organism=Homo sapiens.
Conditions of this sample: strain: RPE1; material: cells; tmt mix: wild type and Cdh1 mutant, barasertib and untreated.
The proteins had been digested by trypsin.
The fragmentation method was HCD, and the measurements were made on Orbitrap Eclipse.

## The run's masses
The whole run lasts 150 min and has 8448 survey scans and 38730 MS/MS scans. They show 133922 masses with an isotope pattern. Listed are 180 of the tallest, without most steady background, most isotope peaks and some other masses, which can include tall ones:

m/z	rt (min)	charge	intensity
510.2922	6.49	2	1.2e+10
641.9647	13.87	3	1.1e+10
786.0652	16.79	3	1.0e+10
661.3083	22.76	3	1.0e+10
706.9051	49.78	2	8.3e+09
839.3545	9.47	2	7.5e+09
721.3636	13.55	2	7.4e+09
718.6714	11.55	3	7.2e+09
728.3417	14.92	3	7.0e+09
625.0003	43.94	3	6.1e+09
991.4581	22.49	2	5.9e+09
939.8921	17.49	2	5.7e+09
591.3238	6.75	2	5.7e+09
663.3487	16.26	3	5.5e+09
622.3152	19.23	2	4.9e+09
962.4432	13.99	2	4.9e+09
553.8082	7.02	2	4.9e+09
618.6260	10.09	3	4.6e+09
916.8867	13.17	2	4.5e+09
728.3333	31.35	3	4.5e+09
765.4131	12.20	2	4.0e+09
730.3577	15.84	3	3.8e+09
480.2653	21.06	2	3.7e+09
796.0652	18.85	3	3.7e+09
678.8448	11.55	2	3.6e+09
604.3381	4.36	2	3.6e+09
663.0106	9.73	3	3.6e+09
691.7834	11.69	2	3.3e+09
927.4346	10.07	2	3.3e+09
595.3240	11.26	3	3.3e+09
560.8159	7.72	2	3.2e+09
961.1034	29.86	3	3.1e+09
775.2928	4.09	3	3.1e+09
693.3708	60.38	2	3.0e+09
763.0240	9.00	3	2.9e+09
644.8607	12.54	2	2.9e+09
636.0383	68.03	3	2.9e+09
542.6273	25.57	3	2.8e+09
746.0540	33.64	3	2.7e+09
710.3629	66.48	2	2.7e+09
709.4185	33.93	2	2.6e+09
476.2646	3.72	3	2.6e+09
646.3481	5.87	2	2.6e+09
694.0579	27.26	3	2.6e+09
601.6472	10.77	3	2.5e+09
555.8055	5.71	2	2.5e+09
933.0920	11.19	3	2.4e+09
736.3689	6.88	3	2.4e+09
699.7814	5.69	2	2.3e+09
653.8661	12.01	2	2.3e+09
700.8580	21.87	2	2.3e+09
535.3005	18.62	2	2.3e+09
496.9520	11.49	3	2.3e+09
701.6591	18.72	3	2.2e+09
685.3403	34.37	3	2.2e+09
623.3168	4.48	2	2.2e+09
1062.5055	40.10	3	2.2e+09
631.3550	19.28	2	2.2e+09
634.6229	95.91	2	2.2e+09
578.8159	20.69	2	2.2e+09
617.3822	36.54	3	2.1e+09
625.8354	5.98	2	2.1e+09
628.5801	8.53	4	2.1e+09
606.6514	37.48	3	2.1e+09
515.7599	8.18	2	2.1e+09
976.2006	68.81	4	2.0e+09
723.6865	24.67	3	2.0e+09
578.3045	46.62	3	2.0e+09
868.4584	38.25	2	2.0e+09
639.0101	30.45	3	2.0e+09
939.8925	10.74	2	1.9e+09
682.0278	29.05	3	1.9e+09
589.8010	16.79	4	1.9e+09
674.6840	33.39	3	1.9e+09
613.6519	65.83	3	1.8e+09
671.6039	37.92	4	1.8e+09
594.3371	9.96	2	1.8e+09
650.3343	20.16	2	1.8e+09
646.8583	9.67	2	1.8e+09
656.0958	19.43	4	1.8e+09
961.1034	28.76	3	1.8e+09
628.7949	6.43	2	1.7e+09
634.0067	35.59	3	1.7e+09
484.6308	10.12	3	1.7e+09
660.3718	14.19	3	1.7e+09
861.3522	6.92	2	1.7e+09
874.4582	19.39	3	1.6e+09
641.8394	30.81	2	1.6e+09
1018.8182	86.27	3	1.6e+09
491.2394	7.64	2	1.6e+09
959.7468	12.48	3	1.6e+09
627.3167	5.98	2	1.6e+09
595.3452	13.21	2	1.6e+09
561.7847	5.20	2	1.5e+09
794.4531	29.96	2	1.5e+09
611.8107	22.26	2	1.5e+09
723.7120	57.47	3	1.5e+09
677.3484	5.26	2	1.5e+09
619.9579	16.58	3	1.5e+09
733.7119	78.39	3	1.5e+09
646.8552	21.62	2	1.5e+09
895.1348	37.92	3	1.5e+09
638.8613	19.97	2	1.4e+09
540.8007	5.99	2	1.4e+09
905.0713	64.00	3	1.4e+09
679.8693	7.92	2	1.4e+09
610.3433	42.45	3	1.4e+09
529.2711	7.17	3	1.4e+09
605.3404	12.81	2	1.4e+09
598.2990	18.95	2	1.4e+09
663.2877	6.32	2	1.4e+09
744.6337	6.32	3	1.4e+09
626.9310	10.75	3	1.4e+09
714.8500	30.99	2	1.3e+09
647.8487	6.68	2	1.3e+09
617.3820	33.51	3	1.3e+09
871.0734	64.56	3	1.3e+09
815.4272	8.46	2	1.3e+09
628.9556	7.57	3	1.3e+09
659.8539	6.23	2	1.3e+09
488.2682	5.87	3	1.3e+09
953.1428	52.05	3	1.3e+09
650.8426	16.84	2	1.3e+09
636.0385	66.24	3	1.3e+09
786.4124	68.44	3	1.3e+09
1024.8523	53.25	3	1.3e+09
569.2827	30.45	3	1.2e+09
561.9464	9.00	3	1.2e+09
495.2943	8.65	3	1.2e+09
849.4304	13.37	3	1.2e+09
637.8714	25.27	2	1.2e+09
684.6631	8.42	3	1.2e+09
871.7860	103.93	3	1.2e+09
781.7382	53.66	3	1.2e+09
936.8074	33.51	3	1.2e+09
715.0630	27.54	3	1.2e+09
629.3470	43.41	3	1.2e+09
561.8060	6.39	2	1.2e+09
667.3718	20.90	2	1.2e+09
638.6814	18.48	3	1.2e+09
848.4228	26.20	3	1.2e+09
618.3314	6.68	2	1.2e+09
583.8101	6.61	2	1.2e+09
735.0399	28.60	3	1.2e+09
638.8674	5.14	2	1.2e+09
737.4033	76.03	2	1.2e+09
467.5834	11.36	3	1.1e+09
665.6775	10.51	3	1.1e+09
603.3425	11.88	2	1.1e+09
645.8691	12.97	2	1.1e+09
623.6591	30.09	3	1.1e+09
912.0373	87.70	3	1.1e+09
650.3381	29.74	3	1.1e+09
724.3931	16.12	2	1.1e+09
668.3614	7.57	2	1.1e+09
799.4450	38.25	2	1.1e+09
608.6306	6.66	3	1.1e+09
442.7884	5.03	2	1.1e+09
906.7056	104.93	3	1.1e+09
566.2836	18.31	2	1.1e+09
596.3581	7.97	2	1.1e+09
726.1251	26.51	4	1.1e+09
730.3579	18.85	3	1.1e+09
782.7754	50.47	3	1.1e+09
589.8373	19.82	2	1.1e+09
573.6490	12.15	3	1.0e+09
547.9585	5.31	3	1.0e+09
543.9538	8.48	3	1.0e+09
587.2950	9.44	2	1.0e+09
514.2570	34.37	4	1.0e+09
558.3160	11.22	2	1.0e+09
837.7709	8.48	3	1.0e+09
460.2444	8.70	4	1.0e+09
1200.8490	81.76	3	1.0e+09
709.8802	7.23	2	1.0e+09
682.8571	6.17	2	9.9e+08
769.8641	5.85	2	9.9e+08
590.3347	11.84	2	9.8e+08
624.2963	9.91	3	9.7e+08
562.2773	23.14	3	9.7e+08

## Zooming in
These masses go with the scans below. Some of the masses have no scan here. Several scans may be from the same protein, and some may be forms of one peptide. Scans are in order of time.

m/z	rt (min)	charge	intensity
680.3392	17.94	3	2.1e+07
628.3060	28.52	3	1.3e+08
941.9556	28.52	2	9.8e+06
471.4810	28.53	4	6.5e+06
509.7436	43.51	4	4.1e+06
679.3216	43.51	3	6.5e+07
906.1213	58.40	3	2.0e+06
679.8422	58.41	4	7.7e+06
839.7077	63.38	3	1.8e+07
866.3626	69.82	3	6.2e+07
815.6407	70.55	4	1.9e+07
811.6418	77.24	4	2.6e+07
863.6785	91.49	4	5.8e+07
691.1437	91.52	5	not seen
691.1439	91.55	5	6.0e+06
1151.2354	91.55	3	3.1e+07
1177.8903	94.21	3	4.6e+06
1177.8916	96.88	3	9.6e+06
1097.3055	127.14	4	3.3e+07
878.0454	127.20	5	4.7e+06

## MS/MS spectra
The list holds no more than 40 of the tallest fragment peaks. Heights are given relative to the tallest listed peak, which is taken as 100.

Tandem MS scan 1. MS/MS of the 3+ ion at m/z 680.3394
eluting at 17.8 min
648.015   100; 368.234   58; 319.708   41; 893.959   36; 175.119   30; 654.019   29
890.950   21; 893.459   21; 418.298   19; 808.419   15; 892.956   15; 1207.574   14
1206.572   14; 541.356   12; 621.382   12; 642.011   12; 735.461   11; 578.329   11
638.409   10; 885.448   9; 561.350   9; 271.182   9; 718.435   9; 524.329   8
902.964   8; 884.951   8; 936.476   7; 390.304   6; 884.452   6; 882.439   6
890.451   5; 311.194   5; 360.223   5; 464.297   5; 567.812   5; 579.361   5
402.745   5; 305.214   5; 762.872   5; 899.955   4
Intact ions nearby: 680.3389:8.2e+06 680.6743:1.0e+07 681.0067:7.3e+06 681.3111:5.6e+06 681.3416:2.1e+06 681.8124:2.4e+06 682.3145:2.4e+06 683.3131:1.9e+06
Best candidate: (tmtpro)-IC(cam)TEQSNS(ph)PPPIRR
Conf.: secure
Alternative assignments: -
Source protein: Tyrosine-protein phosphatase non-receptor type 14 (PTPN14, Q15678)
Marked peaks: 175.12 y1 | 271.18 y4 2+ | 305.21 intact tag | 311.19 y5-NH3 2+ | 319.71 y5 2+ | 368.23 y6 2+ | 390.30 a1 | 402.75 y7-H3PO4 2+ | 418.30 b1 | 464.30 internal-PPIR | 524.33 y4-NH3 | 541.36 y4 | 561.35 internal-PPPIR | 578.33 b2 | 621.38 y5-NH3 | 638.41 y5 | 718.44 y6-NH3 | 735.46 y6 | 808.42 b4 | 884.45 y7-H2O | 936.48 b5 | 1206.57 b8-H3PO4 | 1207.57 b8-H3PO4 isotope

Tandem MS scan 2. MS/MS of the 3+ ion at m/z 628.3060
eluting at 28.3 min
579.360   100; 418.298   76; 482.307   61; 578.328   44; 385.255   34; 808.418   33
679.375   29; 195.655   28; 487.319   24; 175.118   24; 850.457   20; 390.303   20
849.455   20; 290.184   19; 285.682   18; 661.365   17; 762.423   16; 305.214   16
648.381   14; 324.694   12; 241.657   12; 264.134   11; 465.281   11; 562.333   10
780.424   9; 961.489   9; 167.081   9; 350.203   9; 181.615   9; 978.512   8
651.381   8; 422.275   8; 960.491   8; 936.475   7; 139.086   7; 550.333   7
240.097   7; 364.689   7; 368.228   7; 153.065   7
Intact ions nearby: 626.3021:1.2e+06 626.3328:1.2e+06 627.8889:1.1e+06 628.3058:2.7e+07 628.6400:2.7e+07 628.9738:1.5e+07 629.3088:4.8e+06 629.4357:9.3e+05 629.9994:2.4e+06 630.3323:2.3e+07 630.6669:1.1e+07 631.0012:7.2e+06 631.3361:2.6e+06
Against scan 1, this peptide measures about 156.10 Da lighter. The peaks in common include that scan's b1, b2, b4, b5 and y1. Moved by the same mass, divided by the ion's charge: that scan's y4 to 385.26 (y3 here), y5 to 482.31 (y4 here), y5 2+ to 241.66 (y4 2+ here), y6 to 579.36 (y5 here), y6 2+ to 290.18 (y5 2+ here).
Best candidate: (tmtpro)-IC(cam)TEQSNS(ph)PPPIR
Conf.: secure
Alternative assignments: -
Source protein: Tyrosine-protein phosphatase non-receptor type 14 (PTPN14, Q15678)
Marked peaks: 175.12 y1 | 241.66 y4 2+ | 290.18 y5 2+ | 305.21 intact tag | 324.69 y6-H3PO4 2+ | 368.23 y3-NH3 | 385.26 y3 | 390.30 a1 | 418.30 b1 | 465.28 y4-NH3 | 482.31 y4 | 550.33 a2 | 562.33 y5-NH3 | 578.33 b2 | 579.36 y5 | 648.38 y6-H3PO4 | 651.38 a3 | 661.37 b3-H2O | 679.38 b3 | 762.42 y7-H3PO4 | 780.42 a4 | 808.42 b4 | 849.46 y8-H3PO4 | 850.46 y8-H3PO4 isotope | 936.48 b5

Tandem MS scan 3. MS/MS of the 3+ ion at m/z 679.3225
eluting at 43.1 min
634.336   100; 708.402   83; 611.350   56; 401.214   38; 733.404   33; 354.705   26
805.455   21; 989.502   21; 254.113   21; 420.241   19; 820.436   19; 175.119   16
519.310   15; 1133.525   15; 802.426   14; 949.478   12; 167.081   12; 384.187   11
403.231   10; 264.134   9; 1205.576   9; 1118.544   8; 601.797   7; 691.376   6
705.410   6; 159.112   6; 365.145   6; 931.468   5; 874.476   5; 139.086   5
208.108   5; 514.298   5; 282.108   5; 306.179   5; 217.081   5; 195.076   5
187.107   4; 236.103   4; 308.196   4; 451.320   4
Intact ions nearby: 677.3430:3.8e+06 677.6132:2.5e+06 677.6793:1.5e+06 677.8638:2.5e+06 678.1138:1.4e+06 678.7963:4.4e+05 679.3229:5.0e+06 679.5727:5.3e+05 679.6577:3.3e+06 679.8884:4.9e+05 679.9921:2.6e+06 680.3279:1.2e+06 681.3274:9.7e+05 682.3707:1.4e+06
Best candidate: (tmtpro)-DVDVSEDS(ph)PPPLPER
Conf.: secure
Alternative assignments: -
Source protein: Tyrosine-protein phosphatase non-receptor type 12 (PTPN12, Q05209)
Marked peaks: 159.11 internal-VS-CO | 175.12 y1 | 187.11 internal-VS | 217.08 internal-SE | 306.18 y5 2+ | 308.20 internal-PPL | 354.71 y6 2+ | 384.19 y3-NH3 | 401.21 y3 | 403.23 y7 2+ | 420.24 b1 | 514.30 y4 | 519.31 b2 | 611.35 y5 | 634.34 b3 | 691.38 y6-NH3 | 705.41 a4 | 708.40 y6 | 733.40 b4 | 802.43 b5-H2O | 805.46 y7 | 820.44 b5 | 874.48 y8-H3PO4 | 931.47 b6-H2O | 949.48 b6 | 989.50 y9-H3PO4 | 1118.54 y10-H3PO4 | 1133.53 b8-H3PO4 | 1205.58 y11-H3PO4

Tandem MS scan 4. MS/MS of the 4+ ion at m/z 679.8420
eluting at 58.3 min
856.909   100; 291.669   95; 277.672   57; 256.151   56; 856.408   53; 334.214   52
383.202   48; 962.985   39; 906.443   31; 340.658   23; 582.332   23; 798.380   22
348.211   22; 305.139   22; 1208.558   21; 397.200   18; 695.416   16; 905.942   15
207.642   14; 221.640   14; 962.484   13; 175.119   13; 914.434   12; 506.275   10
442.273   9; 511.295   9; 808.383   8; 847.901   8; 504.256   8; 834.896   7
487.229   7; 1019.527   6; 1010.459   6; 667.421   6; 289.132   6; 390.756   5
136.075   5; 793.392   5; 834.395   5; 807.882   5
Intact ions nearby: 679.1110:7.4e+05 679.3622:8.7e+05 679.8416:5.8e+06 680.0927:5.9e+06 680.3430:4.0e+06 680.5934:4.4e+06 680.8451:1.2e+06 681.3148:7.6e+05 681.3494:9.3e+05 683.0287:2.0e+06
Best candidate: (tmtpro)-HS(ph)AIIVPSYRPTPDYETVMR
Conf.: secure
Alternative assignments: -
Source protein: Tyrosine-protein phosphatase non-receptor type 14 (PTPN14, Q15678)
Marked peaks: 136.08 immonium Y | 175.12 y1 | 221.64 b1 2+ | 256.15 b2-H3PO4 2+ | 289.13 y2-NH3 | 291.67 b3-H3PO4 2+ | 305.14 b2 2+ | 340.66 b3 2+ | 348.21 b4-H3PO4 2+ | 397.20 b4 2+ | 442.27 b1 | 504.26 internal-PSYR | 506.28 y4 | 511.30 b2-H3PO4 | 582.33 b3-H3PO4 | 695.42 b4-H3PO4 | 793.39 b4 | 798.38 y6 | 807.88 y13 2+ | 808.38 y13 2+ isotope | 847.90 y14-NH3 2+ | 856.41 y14 2+ | 856.91 y14 2+ isotope | 905.94 y15 2+ | 906.44 y15 2+ isotope | 962.48 y16 2+ | 1010.46 y8 | 1208.56 y10

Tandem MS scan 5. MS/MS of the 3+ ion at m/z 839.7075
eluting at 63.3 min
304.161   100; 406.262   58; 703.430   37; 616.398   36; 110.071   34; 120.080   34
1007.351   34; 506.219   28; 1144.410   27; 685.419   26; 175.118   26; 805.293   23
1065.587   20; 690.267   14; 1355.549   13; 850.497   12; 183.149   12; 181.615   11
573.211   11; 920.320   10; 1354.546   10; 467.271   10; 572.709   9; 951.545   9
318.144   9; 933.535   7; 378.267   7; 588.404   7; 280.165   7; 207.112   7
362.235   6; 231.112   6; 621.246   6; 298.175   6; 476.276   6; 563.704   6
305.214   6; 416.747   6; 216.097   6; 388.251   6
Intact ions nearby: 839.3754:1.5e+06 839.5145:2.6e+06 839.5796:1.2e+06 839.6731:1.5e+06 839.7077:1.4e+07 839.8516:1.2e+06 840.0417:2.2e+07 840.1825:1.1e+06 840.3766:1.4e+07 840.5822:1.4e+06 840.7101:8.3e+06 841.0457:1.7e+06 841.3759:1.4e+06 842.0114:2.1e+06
Best candidate: (tmtpro)-TPLSFTNPLHSDDS(ph)DSDER
Conf.: secure
Alternative assignments: -
Source protein: Tyrosine-protein phosphatase non-receptor type 12 (PTPN12, Q05209)
Marked peaks: 110.07 immonium H | 120.08 immonium F | 175.12 y1 | 216.10 internal-TN | 280.17 internal-PLS-H2O | 298.18 internal-PLS | 304.16 y2 | 305.21 intact tag | 378.27 a1 | 406.26 b1 | 506.22 y4 | 572.71 y10-H3PO4 2+ | 573.21 y10-H3PO4 2+ isotope | 588.40 a3 | 616.40 b3 | 621.25 y5 | 685.42 b4-H2O | 690.27 y6-H3PO4 | 703.43 b4 | 805.29 y7-H3PO4 | 850.50 b5 | 920.32 y8-H3PO4 | 933.54 b6-H2O | 951.55 b6 | 1007.35 y9-H3PO4 | 1065.59 b7 | 1144.41 y10-H3PO4 | 1354.55 y12-H3PO4 | 1355.55 y12-H3PO4 isotope

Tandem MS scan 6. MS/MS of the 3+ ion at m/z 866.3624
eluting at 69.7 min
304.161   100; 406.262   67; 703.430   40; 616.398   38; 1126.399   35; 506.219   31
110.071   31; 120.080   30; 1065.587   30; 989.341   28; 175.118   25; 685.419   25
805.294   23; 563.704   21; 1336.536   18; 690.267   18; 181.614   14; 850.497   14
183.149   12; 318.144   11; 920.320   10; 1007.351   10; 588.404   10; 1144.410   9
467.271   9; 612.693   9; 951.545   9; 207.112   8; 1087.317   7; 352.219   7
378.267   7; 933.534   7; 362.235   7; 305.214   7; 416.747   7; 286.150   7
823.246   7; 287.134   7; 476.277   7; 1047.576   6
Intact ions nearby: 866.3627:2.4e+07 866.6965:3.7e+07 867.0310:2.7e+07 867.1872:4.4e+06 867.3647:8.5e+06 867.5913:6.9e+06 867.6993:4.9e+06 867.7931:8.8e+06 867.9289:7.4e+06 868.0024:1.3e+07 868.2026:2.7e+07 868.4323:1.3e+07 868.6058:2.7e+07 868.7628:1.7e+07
Against scan 5, the neutral mass is about 79.96 Da heavier. The peaks in common include scan 5's b3, b4, b5, b6, b7, y1, y2 and y4.
Best candidate: (tmtpro)-TPLSFTNPLHS(ph)DDS(ph)DSDER
Conf.: secure
Alternative assignments: -
Source protein: Tyrosine-protein phosphatase non-receptor type 12 (PTPN12, Q05209)
Marked peaks: 110.07 immonium H | 120.08 immonium F | 175.12 y1 | 286.15 y2-H2O | 287.13 y2-NH3 | 304.16 y2 | 305.21 intact tag | 378.27 a1 | 406.26 b1 | 506.22 y4 | 588.40 a3 | 612.69 y10-H3PO4 2+ | 616.40 b3 | 685.42 b4-H2O | 690.27 y6-H3PO4 | 703.43 b4 | 805.29 y7-H3PO4 | 850.50 b5 | 920.32 y8-H3PO4 | 933.53 b6-H2O | 951.55 b6 | 1047.58 b7-H2O | 1065.59 b7 | 1087.32 y9-H3PO4

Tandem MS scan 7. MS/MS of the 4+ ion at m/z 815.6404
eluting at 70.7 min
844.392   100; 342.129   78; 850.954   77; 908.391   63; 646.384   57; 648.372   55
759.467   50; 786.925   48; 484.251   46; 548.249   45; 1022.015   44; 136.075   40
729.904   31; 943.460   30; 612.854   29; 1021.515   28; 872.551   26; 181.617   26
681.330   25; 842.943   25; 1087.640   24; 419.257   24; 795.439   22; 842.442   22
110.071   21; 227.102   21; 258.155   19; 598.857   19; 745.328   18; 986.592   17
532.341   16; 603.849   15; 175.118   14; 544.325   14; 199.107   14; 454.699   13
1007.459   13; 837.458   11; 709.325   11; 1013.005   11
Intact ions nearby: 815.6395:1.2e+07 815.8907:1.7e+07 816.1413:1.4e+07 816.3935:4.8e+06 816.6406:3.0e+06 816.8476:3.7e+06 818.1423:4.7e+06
Best candidate: (tmtpro)-NLNIINTHAYNQPEDLVYS(ph)QPEM(ox)R
Conf.: secure
Alternative assignments: -
Source protein: Tyrosine-protein phosphatase non-receptor type 14 (PTPN14, Q15678)
Marked peaks: 110.07 immonium H | 136.08 immonium Y | 175.12 y1 | 199.11 internal-PE-CO | 227.10 internal-PE | 258.16 y2-CH4SO | 342.13 internal-PED | 419.26 b1 | 454.70 y7-H3PO4 2+ | 484.25 y4-CH4SO | 532.34 b2 | 548.25 y4 | 603.85 b8-H2O 2+ | 612.85 b8 2+ | 646.38 b3 | 648.37 b9 2+ | 729.90 b10 2+ | 745.33 y6-H3PO4 | 759.47 b4 | 786.93 b11 2+ | 842.44 b12-NH3 2+ | 842.94 b12-NH3 2+ isotope | 850.95 b12 2+ | 872.55 b5 | 908.39 y7-H3PO4 | 986.59 b6 | 1007.46 y8-H3PO4 | 1013.01 b15-NH3 2+ | 1021.52 b15 2+ | 1022.02 b15 2+ isotope | 1087.64 b7

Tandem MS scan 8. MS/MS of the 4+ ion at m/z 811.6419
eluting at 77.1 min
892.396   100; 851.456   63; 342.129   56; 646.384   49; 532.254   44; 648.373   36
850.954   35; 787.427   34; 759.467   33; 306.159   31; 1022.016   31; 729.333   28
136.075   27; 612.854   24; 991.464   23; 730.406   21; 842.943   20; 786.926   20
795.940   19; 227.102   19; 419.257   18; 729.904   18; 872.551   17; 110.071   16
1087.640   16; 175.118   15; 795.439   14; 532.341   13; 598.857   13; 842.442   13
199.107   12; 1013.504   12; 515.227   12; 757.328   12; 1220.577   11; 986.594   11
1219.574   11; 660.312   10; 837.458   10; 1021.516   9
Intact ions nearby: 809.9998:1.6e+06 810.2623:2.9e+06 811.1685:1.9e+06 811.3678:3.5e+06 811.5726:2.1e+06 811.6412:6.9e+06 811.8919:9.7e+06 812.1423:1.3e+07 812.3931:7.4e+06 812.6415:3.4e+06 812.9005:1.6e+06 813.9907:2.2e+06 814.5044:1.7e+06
Against scan 7, the neutral mass is about 15.99 Da lighter. Recurring here: scan 7's b7, b8 2+, b9 2+, b10 2+, b11 2+, b12 2+, b15 2+ and y1. Moved by the same mass: scan 7's y4 to 532.25.
Best candidate: (tmtpro)-NLNIINTHAYNQPEDLVYS(ph)QPEMR
Conf.: secure
Alternative assignments: -
Source protein: Tyrosine-protein phosphatase non-receptor type 14 (PTPN14, Q15678)
Marked peaks: 110.07 immonium H | 136.08 immonium Y | 175.12 y1 | 199.11 internal-PE-CO | 227.10 internal-PE | 306.16 y2 | 342.13 internal-PED | 419.26 b1 | 515.23 y4-NH3 | 532.25 y4 | 532.34 b2 | 612.85 b8 2+ | 646.38 b3 | 648.37 b9 2+ | 660.31 y5 | 729.33 y6-H3PO4 | 729.90 b10 2+ | 730.41 b10 2+ isotope | 759.47 b4 | 786.93 b11 2+ | 787.43 b11 2+ isotope | 842.44 b12-NH3 2+ | 842.94 b12-NH3 2+ isotope | 850.95 b12 2+ | 851.46 b12 2+ isotope | 872.55 b5 | 892.40 y7-H3PO4 | 986.59 b6 | 991.46 y8-H3PO4 | 1021.52 b15 2+ | 1087.64 b7 | 1219.57 y10-H3PO4 | 1220.58 y10-H3PO4 isotope

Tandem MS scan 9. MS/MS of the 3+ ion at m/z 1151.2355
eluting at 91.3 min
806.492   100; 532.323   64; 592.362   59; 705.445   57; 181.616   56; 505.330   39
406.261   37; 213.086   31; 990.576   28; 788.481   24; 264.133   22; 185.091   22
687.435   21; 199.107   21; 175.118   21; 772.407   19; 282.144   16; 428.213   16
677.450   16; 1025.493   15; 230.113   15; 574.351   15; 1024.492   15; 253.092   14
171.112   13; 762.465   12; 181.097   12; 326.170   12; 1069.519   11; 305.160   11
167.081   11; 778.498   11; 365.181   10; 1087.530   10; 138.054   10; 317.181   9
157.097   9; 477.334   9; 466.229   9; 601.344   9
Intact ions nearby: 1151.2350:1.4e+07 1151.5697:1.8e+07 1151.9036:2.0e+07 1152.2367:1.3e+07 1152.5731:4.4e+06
Best candidate: (tmtpro)-TVSLTPSPTTQVETPDLVDHDNTS(ph)PLFR
Conf.: probable
Alternative assignments: -
Source protein: Tyrosine-protein phosphatase non-receptor type 12 (PTPN12, Q05209)
Marked peaks: 157.10 internal-PS-CO | 167.08 internal-PS-H2O | 171.11 internal-TP-CO | 175.12 y1 | 181.10 internal-TP-H2O | 185.09 internal-PS | 199.11 internal-TP | 213.09 internal-PD | 230.11 internal-TQ | 253.09 internal-DH | 264.13 internal-PSP-H2O | 282.14 internal-PSP | 305.16 y2-NH3 | 326.17 internal-PDL | 406.26 b1 | 428.21 internal-PTTQ | 477.33 a2 | 505.33 b2 | 532.32 y4 | 574.35 b3-H2O | 592.36 b3 | 601.34 y5-H3PO4 | 677.45 a4 | 687.44 b4-H2O | 705.45 b4 | 778.50 a5 | 788.48 b5-H2O | 806.49 b5 | 990.58 b7

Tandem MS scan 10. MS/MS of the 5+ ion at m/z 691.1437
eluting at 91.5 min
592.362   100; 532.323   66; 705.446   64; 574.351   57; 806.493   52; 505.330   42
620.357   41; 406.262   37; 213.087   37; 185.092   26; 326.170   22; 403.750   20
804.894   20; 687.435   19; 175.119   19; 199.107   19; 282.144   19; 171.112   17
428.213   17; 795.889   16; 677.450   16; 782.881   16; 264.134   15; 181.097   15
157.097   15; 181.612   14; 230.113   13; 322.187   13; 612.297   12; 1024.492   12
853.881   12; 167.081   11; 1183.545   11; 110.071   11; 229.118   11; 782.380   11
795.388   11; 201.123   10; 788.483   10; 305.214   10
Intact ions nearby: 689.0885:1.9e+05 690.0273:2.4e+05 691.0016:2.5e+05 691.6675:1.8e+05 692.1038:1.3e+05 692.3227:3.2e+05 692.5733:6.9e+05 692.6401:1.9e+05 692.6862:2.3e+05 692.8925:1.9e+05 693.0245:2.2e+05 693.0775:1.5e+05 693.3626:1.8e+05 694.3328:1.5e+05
Same neutral mass as scan 9, in a different charge state and at about the same time. Recurring here: that scan's b1, b2, b3, b4, b5, y1 and y4.
Best candidate: (tmtpro)-TVSLTPSPTTQVETPDLVDHDNTS(ph)PLFR
Conf.: uncertain
Alternative assignments: (tmtpro)-TVSLTPS(ph)PTTQVETPDLVDHDNTSPLFR - outside chance; (tmtpro)-TVSLTPSPTTQVETPDLVDHDNT(ph)SPLFR - outside chance
The peaks do not settle the modification site.
Source protein: Tyrosine-protein phosphatase non-receptor type 12 (PTPN12, Q05209)
Marked peaks (first sequence): 110.07 immonium H | 157.10 internal-PS-CO | 167.08 internal-PS-H2O | 171.11 internal-TP-CO | 175.12 y1 | 181.10 internal-TP-H2O | 185.09 internal-PS | 199.11 internal-TP | 201.12 internal-SL | 213.09 internal-PD | 229.12 internal-VE | 230.11 internal-TQ | 264.13 internal-PSP-H2O | 282.14 internal-PSP | 305.21 intact tag | 322.19 y2 | 326.17 internal-PDL | 406.26 b1 | 428.21 internal-PTTQ | 505.33 b2 | 532.32 y4 | 574.35 b3-H2O | 592.36 b3 | 612.30 internal-PSPTTQ | 677.45 a4 | 687.44 b4-H2O | 705.45 b4 | 788.48 b5-H2O | 806.49 b5 | 1183.55 y10-H3PO4

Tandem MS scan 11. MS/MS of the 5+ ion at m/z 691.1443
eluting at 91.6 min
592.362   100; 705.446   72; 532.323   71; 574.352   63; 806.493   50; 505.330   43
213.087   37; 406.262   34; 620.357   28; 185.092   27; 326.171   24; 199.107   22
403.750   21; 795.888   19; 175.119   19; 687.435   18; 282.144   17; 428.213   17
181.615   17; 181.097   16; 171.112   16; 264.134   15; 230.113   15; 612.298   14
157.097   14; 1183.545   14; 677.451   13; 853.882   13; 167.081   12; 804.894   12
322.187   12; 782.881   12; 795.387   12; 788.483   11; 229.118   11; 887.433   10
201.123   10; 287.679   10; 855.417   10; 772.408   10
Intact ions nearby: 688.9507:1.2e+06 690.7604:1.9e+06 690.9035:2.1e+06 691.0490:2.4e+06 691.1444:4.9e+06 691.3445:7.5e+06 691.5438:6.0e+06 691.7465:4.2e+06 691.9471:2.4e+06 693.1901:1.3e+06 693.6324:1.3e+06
Same neutral mass as scan 9, in a different charge state and at about the same time. Shared peaks include scan 9's b1, b2, b3, b4, b5, y1 and y4.
Best candidate: (tmtpro)-TVSLTPSPTTQVETPDLVDHDNTS(ph)PLFR
Conf.: favoured
Alternative assignments: (tmtpro)-TVSLTPSPTTQVETPDLVDHDNT(ph)SPLFR - outside chance; (tmtpro)-TVSLTPS(ph)PTTQVETPDLVDHDNTSPLFR - outside chance
The peaks do not settle the modification site.
Source protein: Tyrosine-protein phosphatase non-receptor type 12 (PTPN12, Q05209)
Marked peaks (first sequence): 157.10 internal-PS-CO | 167.08 internal-PS-H2O | 171.11 internal-TP-CO | 175.12 y1 | 181.10 internal-TP-H2O | 185.09 internal-PS | 199.11 internal-TP | 201.12 internal-SL | 213.09 internal-PD | 229.12 internal-VE | 230.11 internal-TQ | 264.13 internal-PSP-H2O | 282.14 internal-PSP | 322.19 y2 | 326.17 internal-PDL | 406.26 b1 | 428.21 internal-PTTQ | 505.33 b2 | 532.32 y4 | 574.35 b3-H2O | 592.36 b3 | 612.30 internal-PSPTTQ | 677.45 a4 | 687.44 b4-H2O | 705.45 b4 | 788.48 b5-H2O | 806.49 b5 | 1183.55 y10-H3PO4

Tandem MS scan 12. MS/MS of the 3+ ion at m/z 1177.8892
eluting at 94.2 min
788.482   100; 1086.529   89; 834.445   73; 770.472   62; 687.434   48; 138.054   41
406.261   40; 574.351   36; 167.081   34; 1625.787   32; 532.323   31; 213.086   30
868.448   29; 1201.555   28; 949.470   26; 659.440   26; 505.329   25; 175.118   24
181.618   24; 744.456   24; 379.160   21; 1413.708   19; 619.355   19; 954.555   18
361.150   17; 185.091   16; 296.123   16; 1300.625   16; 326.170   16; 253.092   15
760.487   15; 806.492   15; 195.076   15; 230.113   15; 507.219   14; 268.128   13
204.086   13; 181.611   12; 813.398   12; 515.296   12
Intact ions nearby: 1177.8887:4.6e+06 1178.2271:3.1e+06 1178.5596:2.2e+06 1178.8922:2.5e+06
Best candidate: (tmtpro)-TVS(ph)LTPSPTTQVET(ph)PDLVDHDNTSPLFR
Conf.: uncertain
Alternative assignments: (tmtpro)-TVS(ph)LTPS(ph)PTTQVETPDLVDHDNTSPLFR - outside chance; (tmtpro)-TVS(ph)LTPSPTT(ph)QVETPDLVDHDNTSPLFR - outside chance; (tmtpro)-TVS(ph)LTPSPT(ph)TQVETPDLVDHDNTSPLFR - outside chance
The peaks do not settle the modification site.
Source protein: Tyrosine-protein phosphatase non-receptor type 12 (PTPN12, Q05209)
Marked peaks (first sequence): 167.08 internal-PS-H2O | 175.12 y1 | 185.09 internal-PS | 213.09 internal-PD | 230.11 internal-TQ | 253.09 internal-DH | 326.17 internal-PDL | 406.26 b1 | 505.33 b2 | 515.30 y4-NH3 | 532.32 y4 | 574.35 b3-H3PO4 | 619.36 y5 | 687.43 b4-H3PO4 | 788.48 b5-H3PO4 | 813.40 y14 2+ | 834.45 y7 | 868.45 b5-H2O | 949.47 y8 | 1086.53 y9 | 1201.56 y10 | 1300.63 y11 | 1413.71 y12 | 1625.79 y14

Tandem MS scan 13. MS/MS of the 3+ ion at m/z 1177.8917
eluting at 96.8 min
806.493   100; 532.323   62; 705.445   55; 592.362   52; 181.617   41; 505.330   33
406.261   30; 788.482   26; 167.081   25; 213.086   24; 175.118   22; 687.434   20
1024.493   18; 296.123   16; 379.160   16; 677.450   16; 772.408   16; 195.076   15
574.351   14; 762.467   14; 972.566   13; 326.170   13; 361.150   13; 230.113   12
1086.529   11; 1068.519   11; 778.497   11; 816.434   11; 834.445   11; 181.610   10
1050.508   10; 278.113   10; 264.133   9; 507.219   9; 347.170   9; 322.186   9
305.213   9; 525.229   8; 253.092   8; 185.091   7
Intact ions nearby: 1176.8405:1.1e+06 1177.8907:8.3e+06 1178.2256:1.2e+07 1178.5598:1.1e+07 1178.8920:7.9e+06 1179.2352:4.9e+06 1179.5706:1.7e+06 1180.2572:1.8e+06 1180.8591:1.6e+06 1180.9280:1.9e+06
Best candidate: (tmtpro)-TVSLTPS(ph)PTTQVET(ph)PDLVDHDNTSPLFR
Conf.: outside chance
Alternative assignments: (tmtpro)-TVSLTPS(ph)PTTQVETPDLVDHDNTS(ph)PLFR - outside chance; (tmtpro)-TVSLTPS(ph)PTT(ph)QVETPDLVDHDNTSPLFR - outside chance; (tmtpro)-TVSLTPS(ph)PT(ph)TQVETPDLVDHDNTSPLFR - outside chance
The peaks do not settle the modification site.
Source protein: Tyrosine-protein phosphatase non-receptor type 12 (PTPN12, Q05209), if the peptide is right
Marked peaks (first sequence): 167.08 internal-SP-H2O | 175.12 y1 | 185.09 internal-SP | 213.09 internal-PD | 230.11 internal-TQ | 253.09 internal-DH | 305.21 intact tag | 322.19 y2 | 326.17 internal-PDL | 406.26 b1 | 505.33 b2 | 532.32 y4 | 574.35 b3-H2O | 592.36 b3 | 677.45 a4 | 687.43 b4-H2O | 705.45 b4 | 778.50 a5 | 788.48 b5-H2O | 806.49 b5 | 816.43 y7-H2O | 834.45 y7 | 972.57 b7-H3PO4 | 1068.52 y9-H2O | 1086.53 y9

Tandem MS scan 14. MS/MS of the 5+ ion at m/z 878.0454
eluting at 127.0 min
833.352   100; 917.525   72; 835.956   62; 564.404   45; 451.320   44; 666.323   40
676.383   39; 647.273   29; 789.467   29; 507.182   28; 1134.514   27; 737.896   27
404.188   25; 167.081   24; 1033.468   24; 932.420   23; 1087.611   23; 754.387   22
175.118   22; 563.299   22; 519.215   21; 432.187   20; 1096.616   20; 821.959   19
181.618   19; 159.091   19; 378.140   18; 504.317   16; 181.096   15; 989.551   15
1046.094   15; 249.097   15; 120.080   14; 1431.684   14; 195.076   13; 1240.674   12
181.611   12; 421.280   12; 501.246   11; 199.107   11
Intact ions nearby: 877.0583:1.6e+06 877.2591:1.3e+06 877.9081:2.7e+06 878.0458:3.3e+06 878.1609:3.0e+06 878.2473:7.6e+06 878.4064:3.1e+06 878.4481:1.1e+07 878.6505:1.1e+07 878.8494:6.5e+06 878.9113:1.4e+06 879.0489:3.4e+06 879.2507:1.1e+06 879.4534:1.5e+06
Best candidate: (tmtpro)-EEILQPPEPHPVPPILTPS(ph)PPSAFPTVTTVWQDNDR
Conf.: favoured
Alternative assignments: (tmtpro)-EEILQPPEPHPVPPILTPSPPS(ph)AFPTVTTVWQDNDR - outside chance; (tmtpro)-EEILQPPEPHPVPPILT(ph)PSPPSAFPTVTTVWQDNDR - outside chance
The peaks do not settle the modification site.
Source protein: Tyrosine-protein phosphatase non-receptor type 12 (PTPN12, Q05209)
Marked peaks (first sequence): 120.08 immonium F | 159.09 immonium W | 175.12 y1 | 181.10 internal-TP-H2O | 199.11 internal-TP | 404.19 y3 | 421.28 internal-PPIL | 504.32 internal-PVPPI | 519.22 y4 | 563.30 b2 | 647.27 y5 | 676.38 b3 | 737.90 b10 2+ | 789.47 b4 | 833.35 y6 | 835.96 b12 2+ | 917.53 b5 | 932.42 y7 | 989.55 b15 2+ | 1033.47 y8 | 1046.09 b16 2+ | 1087.61 b17-H2O 2+ | 1096.62 b17 2+ | 1134.51 y9 | 1240.67 b8 | 1431.68 y12

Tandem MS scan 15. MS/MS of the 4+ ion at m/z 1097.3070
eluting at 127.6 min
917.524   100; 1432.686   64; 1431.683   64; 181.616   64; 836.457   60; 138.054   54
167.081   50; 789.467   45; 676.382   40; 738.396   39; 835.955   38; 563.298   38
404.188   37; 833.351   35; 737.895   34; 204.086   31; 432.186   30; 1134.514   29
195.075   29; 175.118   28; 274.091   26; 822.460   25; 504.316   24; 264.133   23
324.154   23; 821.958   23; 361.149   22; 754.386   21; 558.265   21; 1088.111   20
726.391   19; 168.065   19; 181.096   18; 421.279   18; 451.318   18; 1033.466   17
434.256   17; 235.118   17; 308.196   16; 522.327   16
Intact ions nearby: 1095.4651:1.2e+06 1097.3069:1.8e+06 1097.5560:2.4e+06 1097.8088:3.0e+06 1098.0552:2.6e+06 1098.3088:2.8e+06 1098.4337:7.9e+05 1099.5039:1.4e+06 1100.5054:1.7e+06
Best candidate: (tmtpro)-EEILQPPEPHPVPPILTPS(ph)PPSAFPTVTTVWQDNDR
Conf.: uncertain
Alternative assignments: (tmtpro)-EEILQPPEPHPVPPILT(ph)PSPPSAFPTVTTVWQDNDR - outside chance; (tmtpro)-EEILQPPEPHPVPPILTPSPPS(ph)AFPTVTTVWQDNDR - outside chance
The peaks do not settle the modification site.
Source protein: Tyrosine-protein phosphatase non-receptor type 12 (PTPN12, Q05209)
Marked peaks (first sequence): 175.12 y1 | 235.12 internal-PH | 308.20 internal-PPI | 324.15 internal-PPE | 404.19 y3 | 421.28 internal-PPIL | 434.26 b1 | 504.32 internal-PVPPI | 522.33 internal-PPILT | 558.27 internal-PPEPH | 563.30 b2 | 676.38 b3 | 737.90 b10 2+ | 738.40 b10 2+ isotope | 789.47 b4 | 833.35 y6 | 835.96 b12 2+ | 836.46 b12 2+ isotope | 917.52 b5 | 1033.47 y8 | 1088.11 b17-NH3 2+ | 1134.51 y9 | 1431.68 y12 | 1432.69 y12 isotope

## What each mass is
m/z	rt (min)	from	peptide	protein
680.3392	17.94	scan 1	(tmtpro)-IC(cam)TEQSNS(ph)PPPIRR	PTPN14
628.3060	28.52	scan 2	(tmtpro)-IC(cam)TEQSNS(ph)PPPIR	PTPN14
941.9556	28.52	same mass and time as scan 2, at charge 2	(tmtpro)-IC(cam)TEQSNS(ph)PPPIR	PTPN14
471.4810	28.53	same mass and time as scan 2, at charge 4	(tmtpro)-IC(cam)TEQSNS(ph)PPPIR	PTPN14
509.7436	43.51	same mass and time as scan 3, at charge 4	(tmtpro)-DVDVSEDS(ph)PPPLPER	PTPN12
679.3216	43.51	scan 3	(tmtpro)-DVDVSEDS(ph)PPPLPER	PTPN12
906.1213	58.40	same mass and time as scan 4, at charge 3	(tmtpro)-HS(ph)AIIVPSYRPTPDYETVMR	PTPN14
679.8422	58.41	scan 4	(tmtpro)-HS(ph)AIIVPSYRPTPDYETVMR	PTPN14
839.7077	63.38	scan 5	(tmtpro)-TPLSFTNPLHSDDS(ph)DSDER	PTPN12
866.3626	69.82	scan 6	(tmtpro)-TPLSFTNPLHS(ph)DDS(ph)DSDER	PTPN12
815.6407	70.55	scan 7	(tmtpro)-NLNIINTHAYNQPEDLVYS(ph)QPEM(ox)R	PTPN14
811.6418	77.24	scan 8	(tmtpro)-NLNIINTHAYNQPEDLVYS(ph)QPEMR	PTPN14
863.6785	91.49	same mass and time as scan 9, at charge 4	(tmtpro)-TVSLTPSPTTQVETPDLVDHDNTS(ph)PLFR	PTPN12
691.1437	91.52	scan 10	(tmtpro)-TVSLTPSPTTQVETPDLVDHDNTS(ph)PLFR (site uncertain)	PTPN12
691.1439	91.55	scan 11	(tmtpro)-TVSLTPSPTTQVETPDLVDHDNTS(ph)PLFR (site uncertain)	PTPN12
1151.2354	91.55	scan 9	(tmtpro)-TVSLTPSPTTQVETPDLVDHDNTS(ph)PLFR	PTPN12
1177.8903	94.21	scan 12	(tmtpro)-TVS(ph)LTPSPTTQVET(ph)PDLVDHDNTSPLFR (site uncertain)	PTPN12
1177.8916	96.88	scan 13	(tmtpro)-TVSLTPS(ph)PTTQVET(ph)PDLVDHDNTSPLFR (only a guess)	PTPN12, if the peptide is right
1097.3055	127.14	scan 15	(tmtpro)-EEILQPPEPHPVPPILTPS(ph)PPSAFPTVTTVWQDNDR (site uncertain)	PTPN12
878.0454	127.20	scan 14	(tmtpro)-EEILQPPEPHPVPPILTPS(ph)PPSAFPTVTTVWQDNDR (site uncertain)	PTPN12

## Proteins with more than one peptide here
- Scans 1, 2, 4, 7 and 8: 4 peptides of Tyrosine-protein phosphatase non-receptor type 14 (PTPN14, Q15678). These scans cover residues 307-320, 431-450 and 468-491 of its 1187 residues.
- Scans 3, 5, 6, 9, 10, 11, 12, 14 and 15: 4 peptides of Tyrosine-protein phosphatase non-receptor type 12 (PTPN12, Q05209). These scans cover residues 351-386, 565-611 and 666-680 of its 780 residues. Scan 13 may belong here too.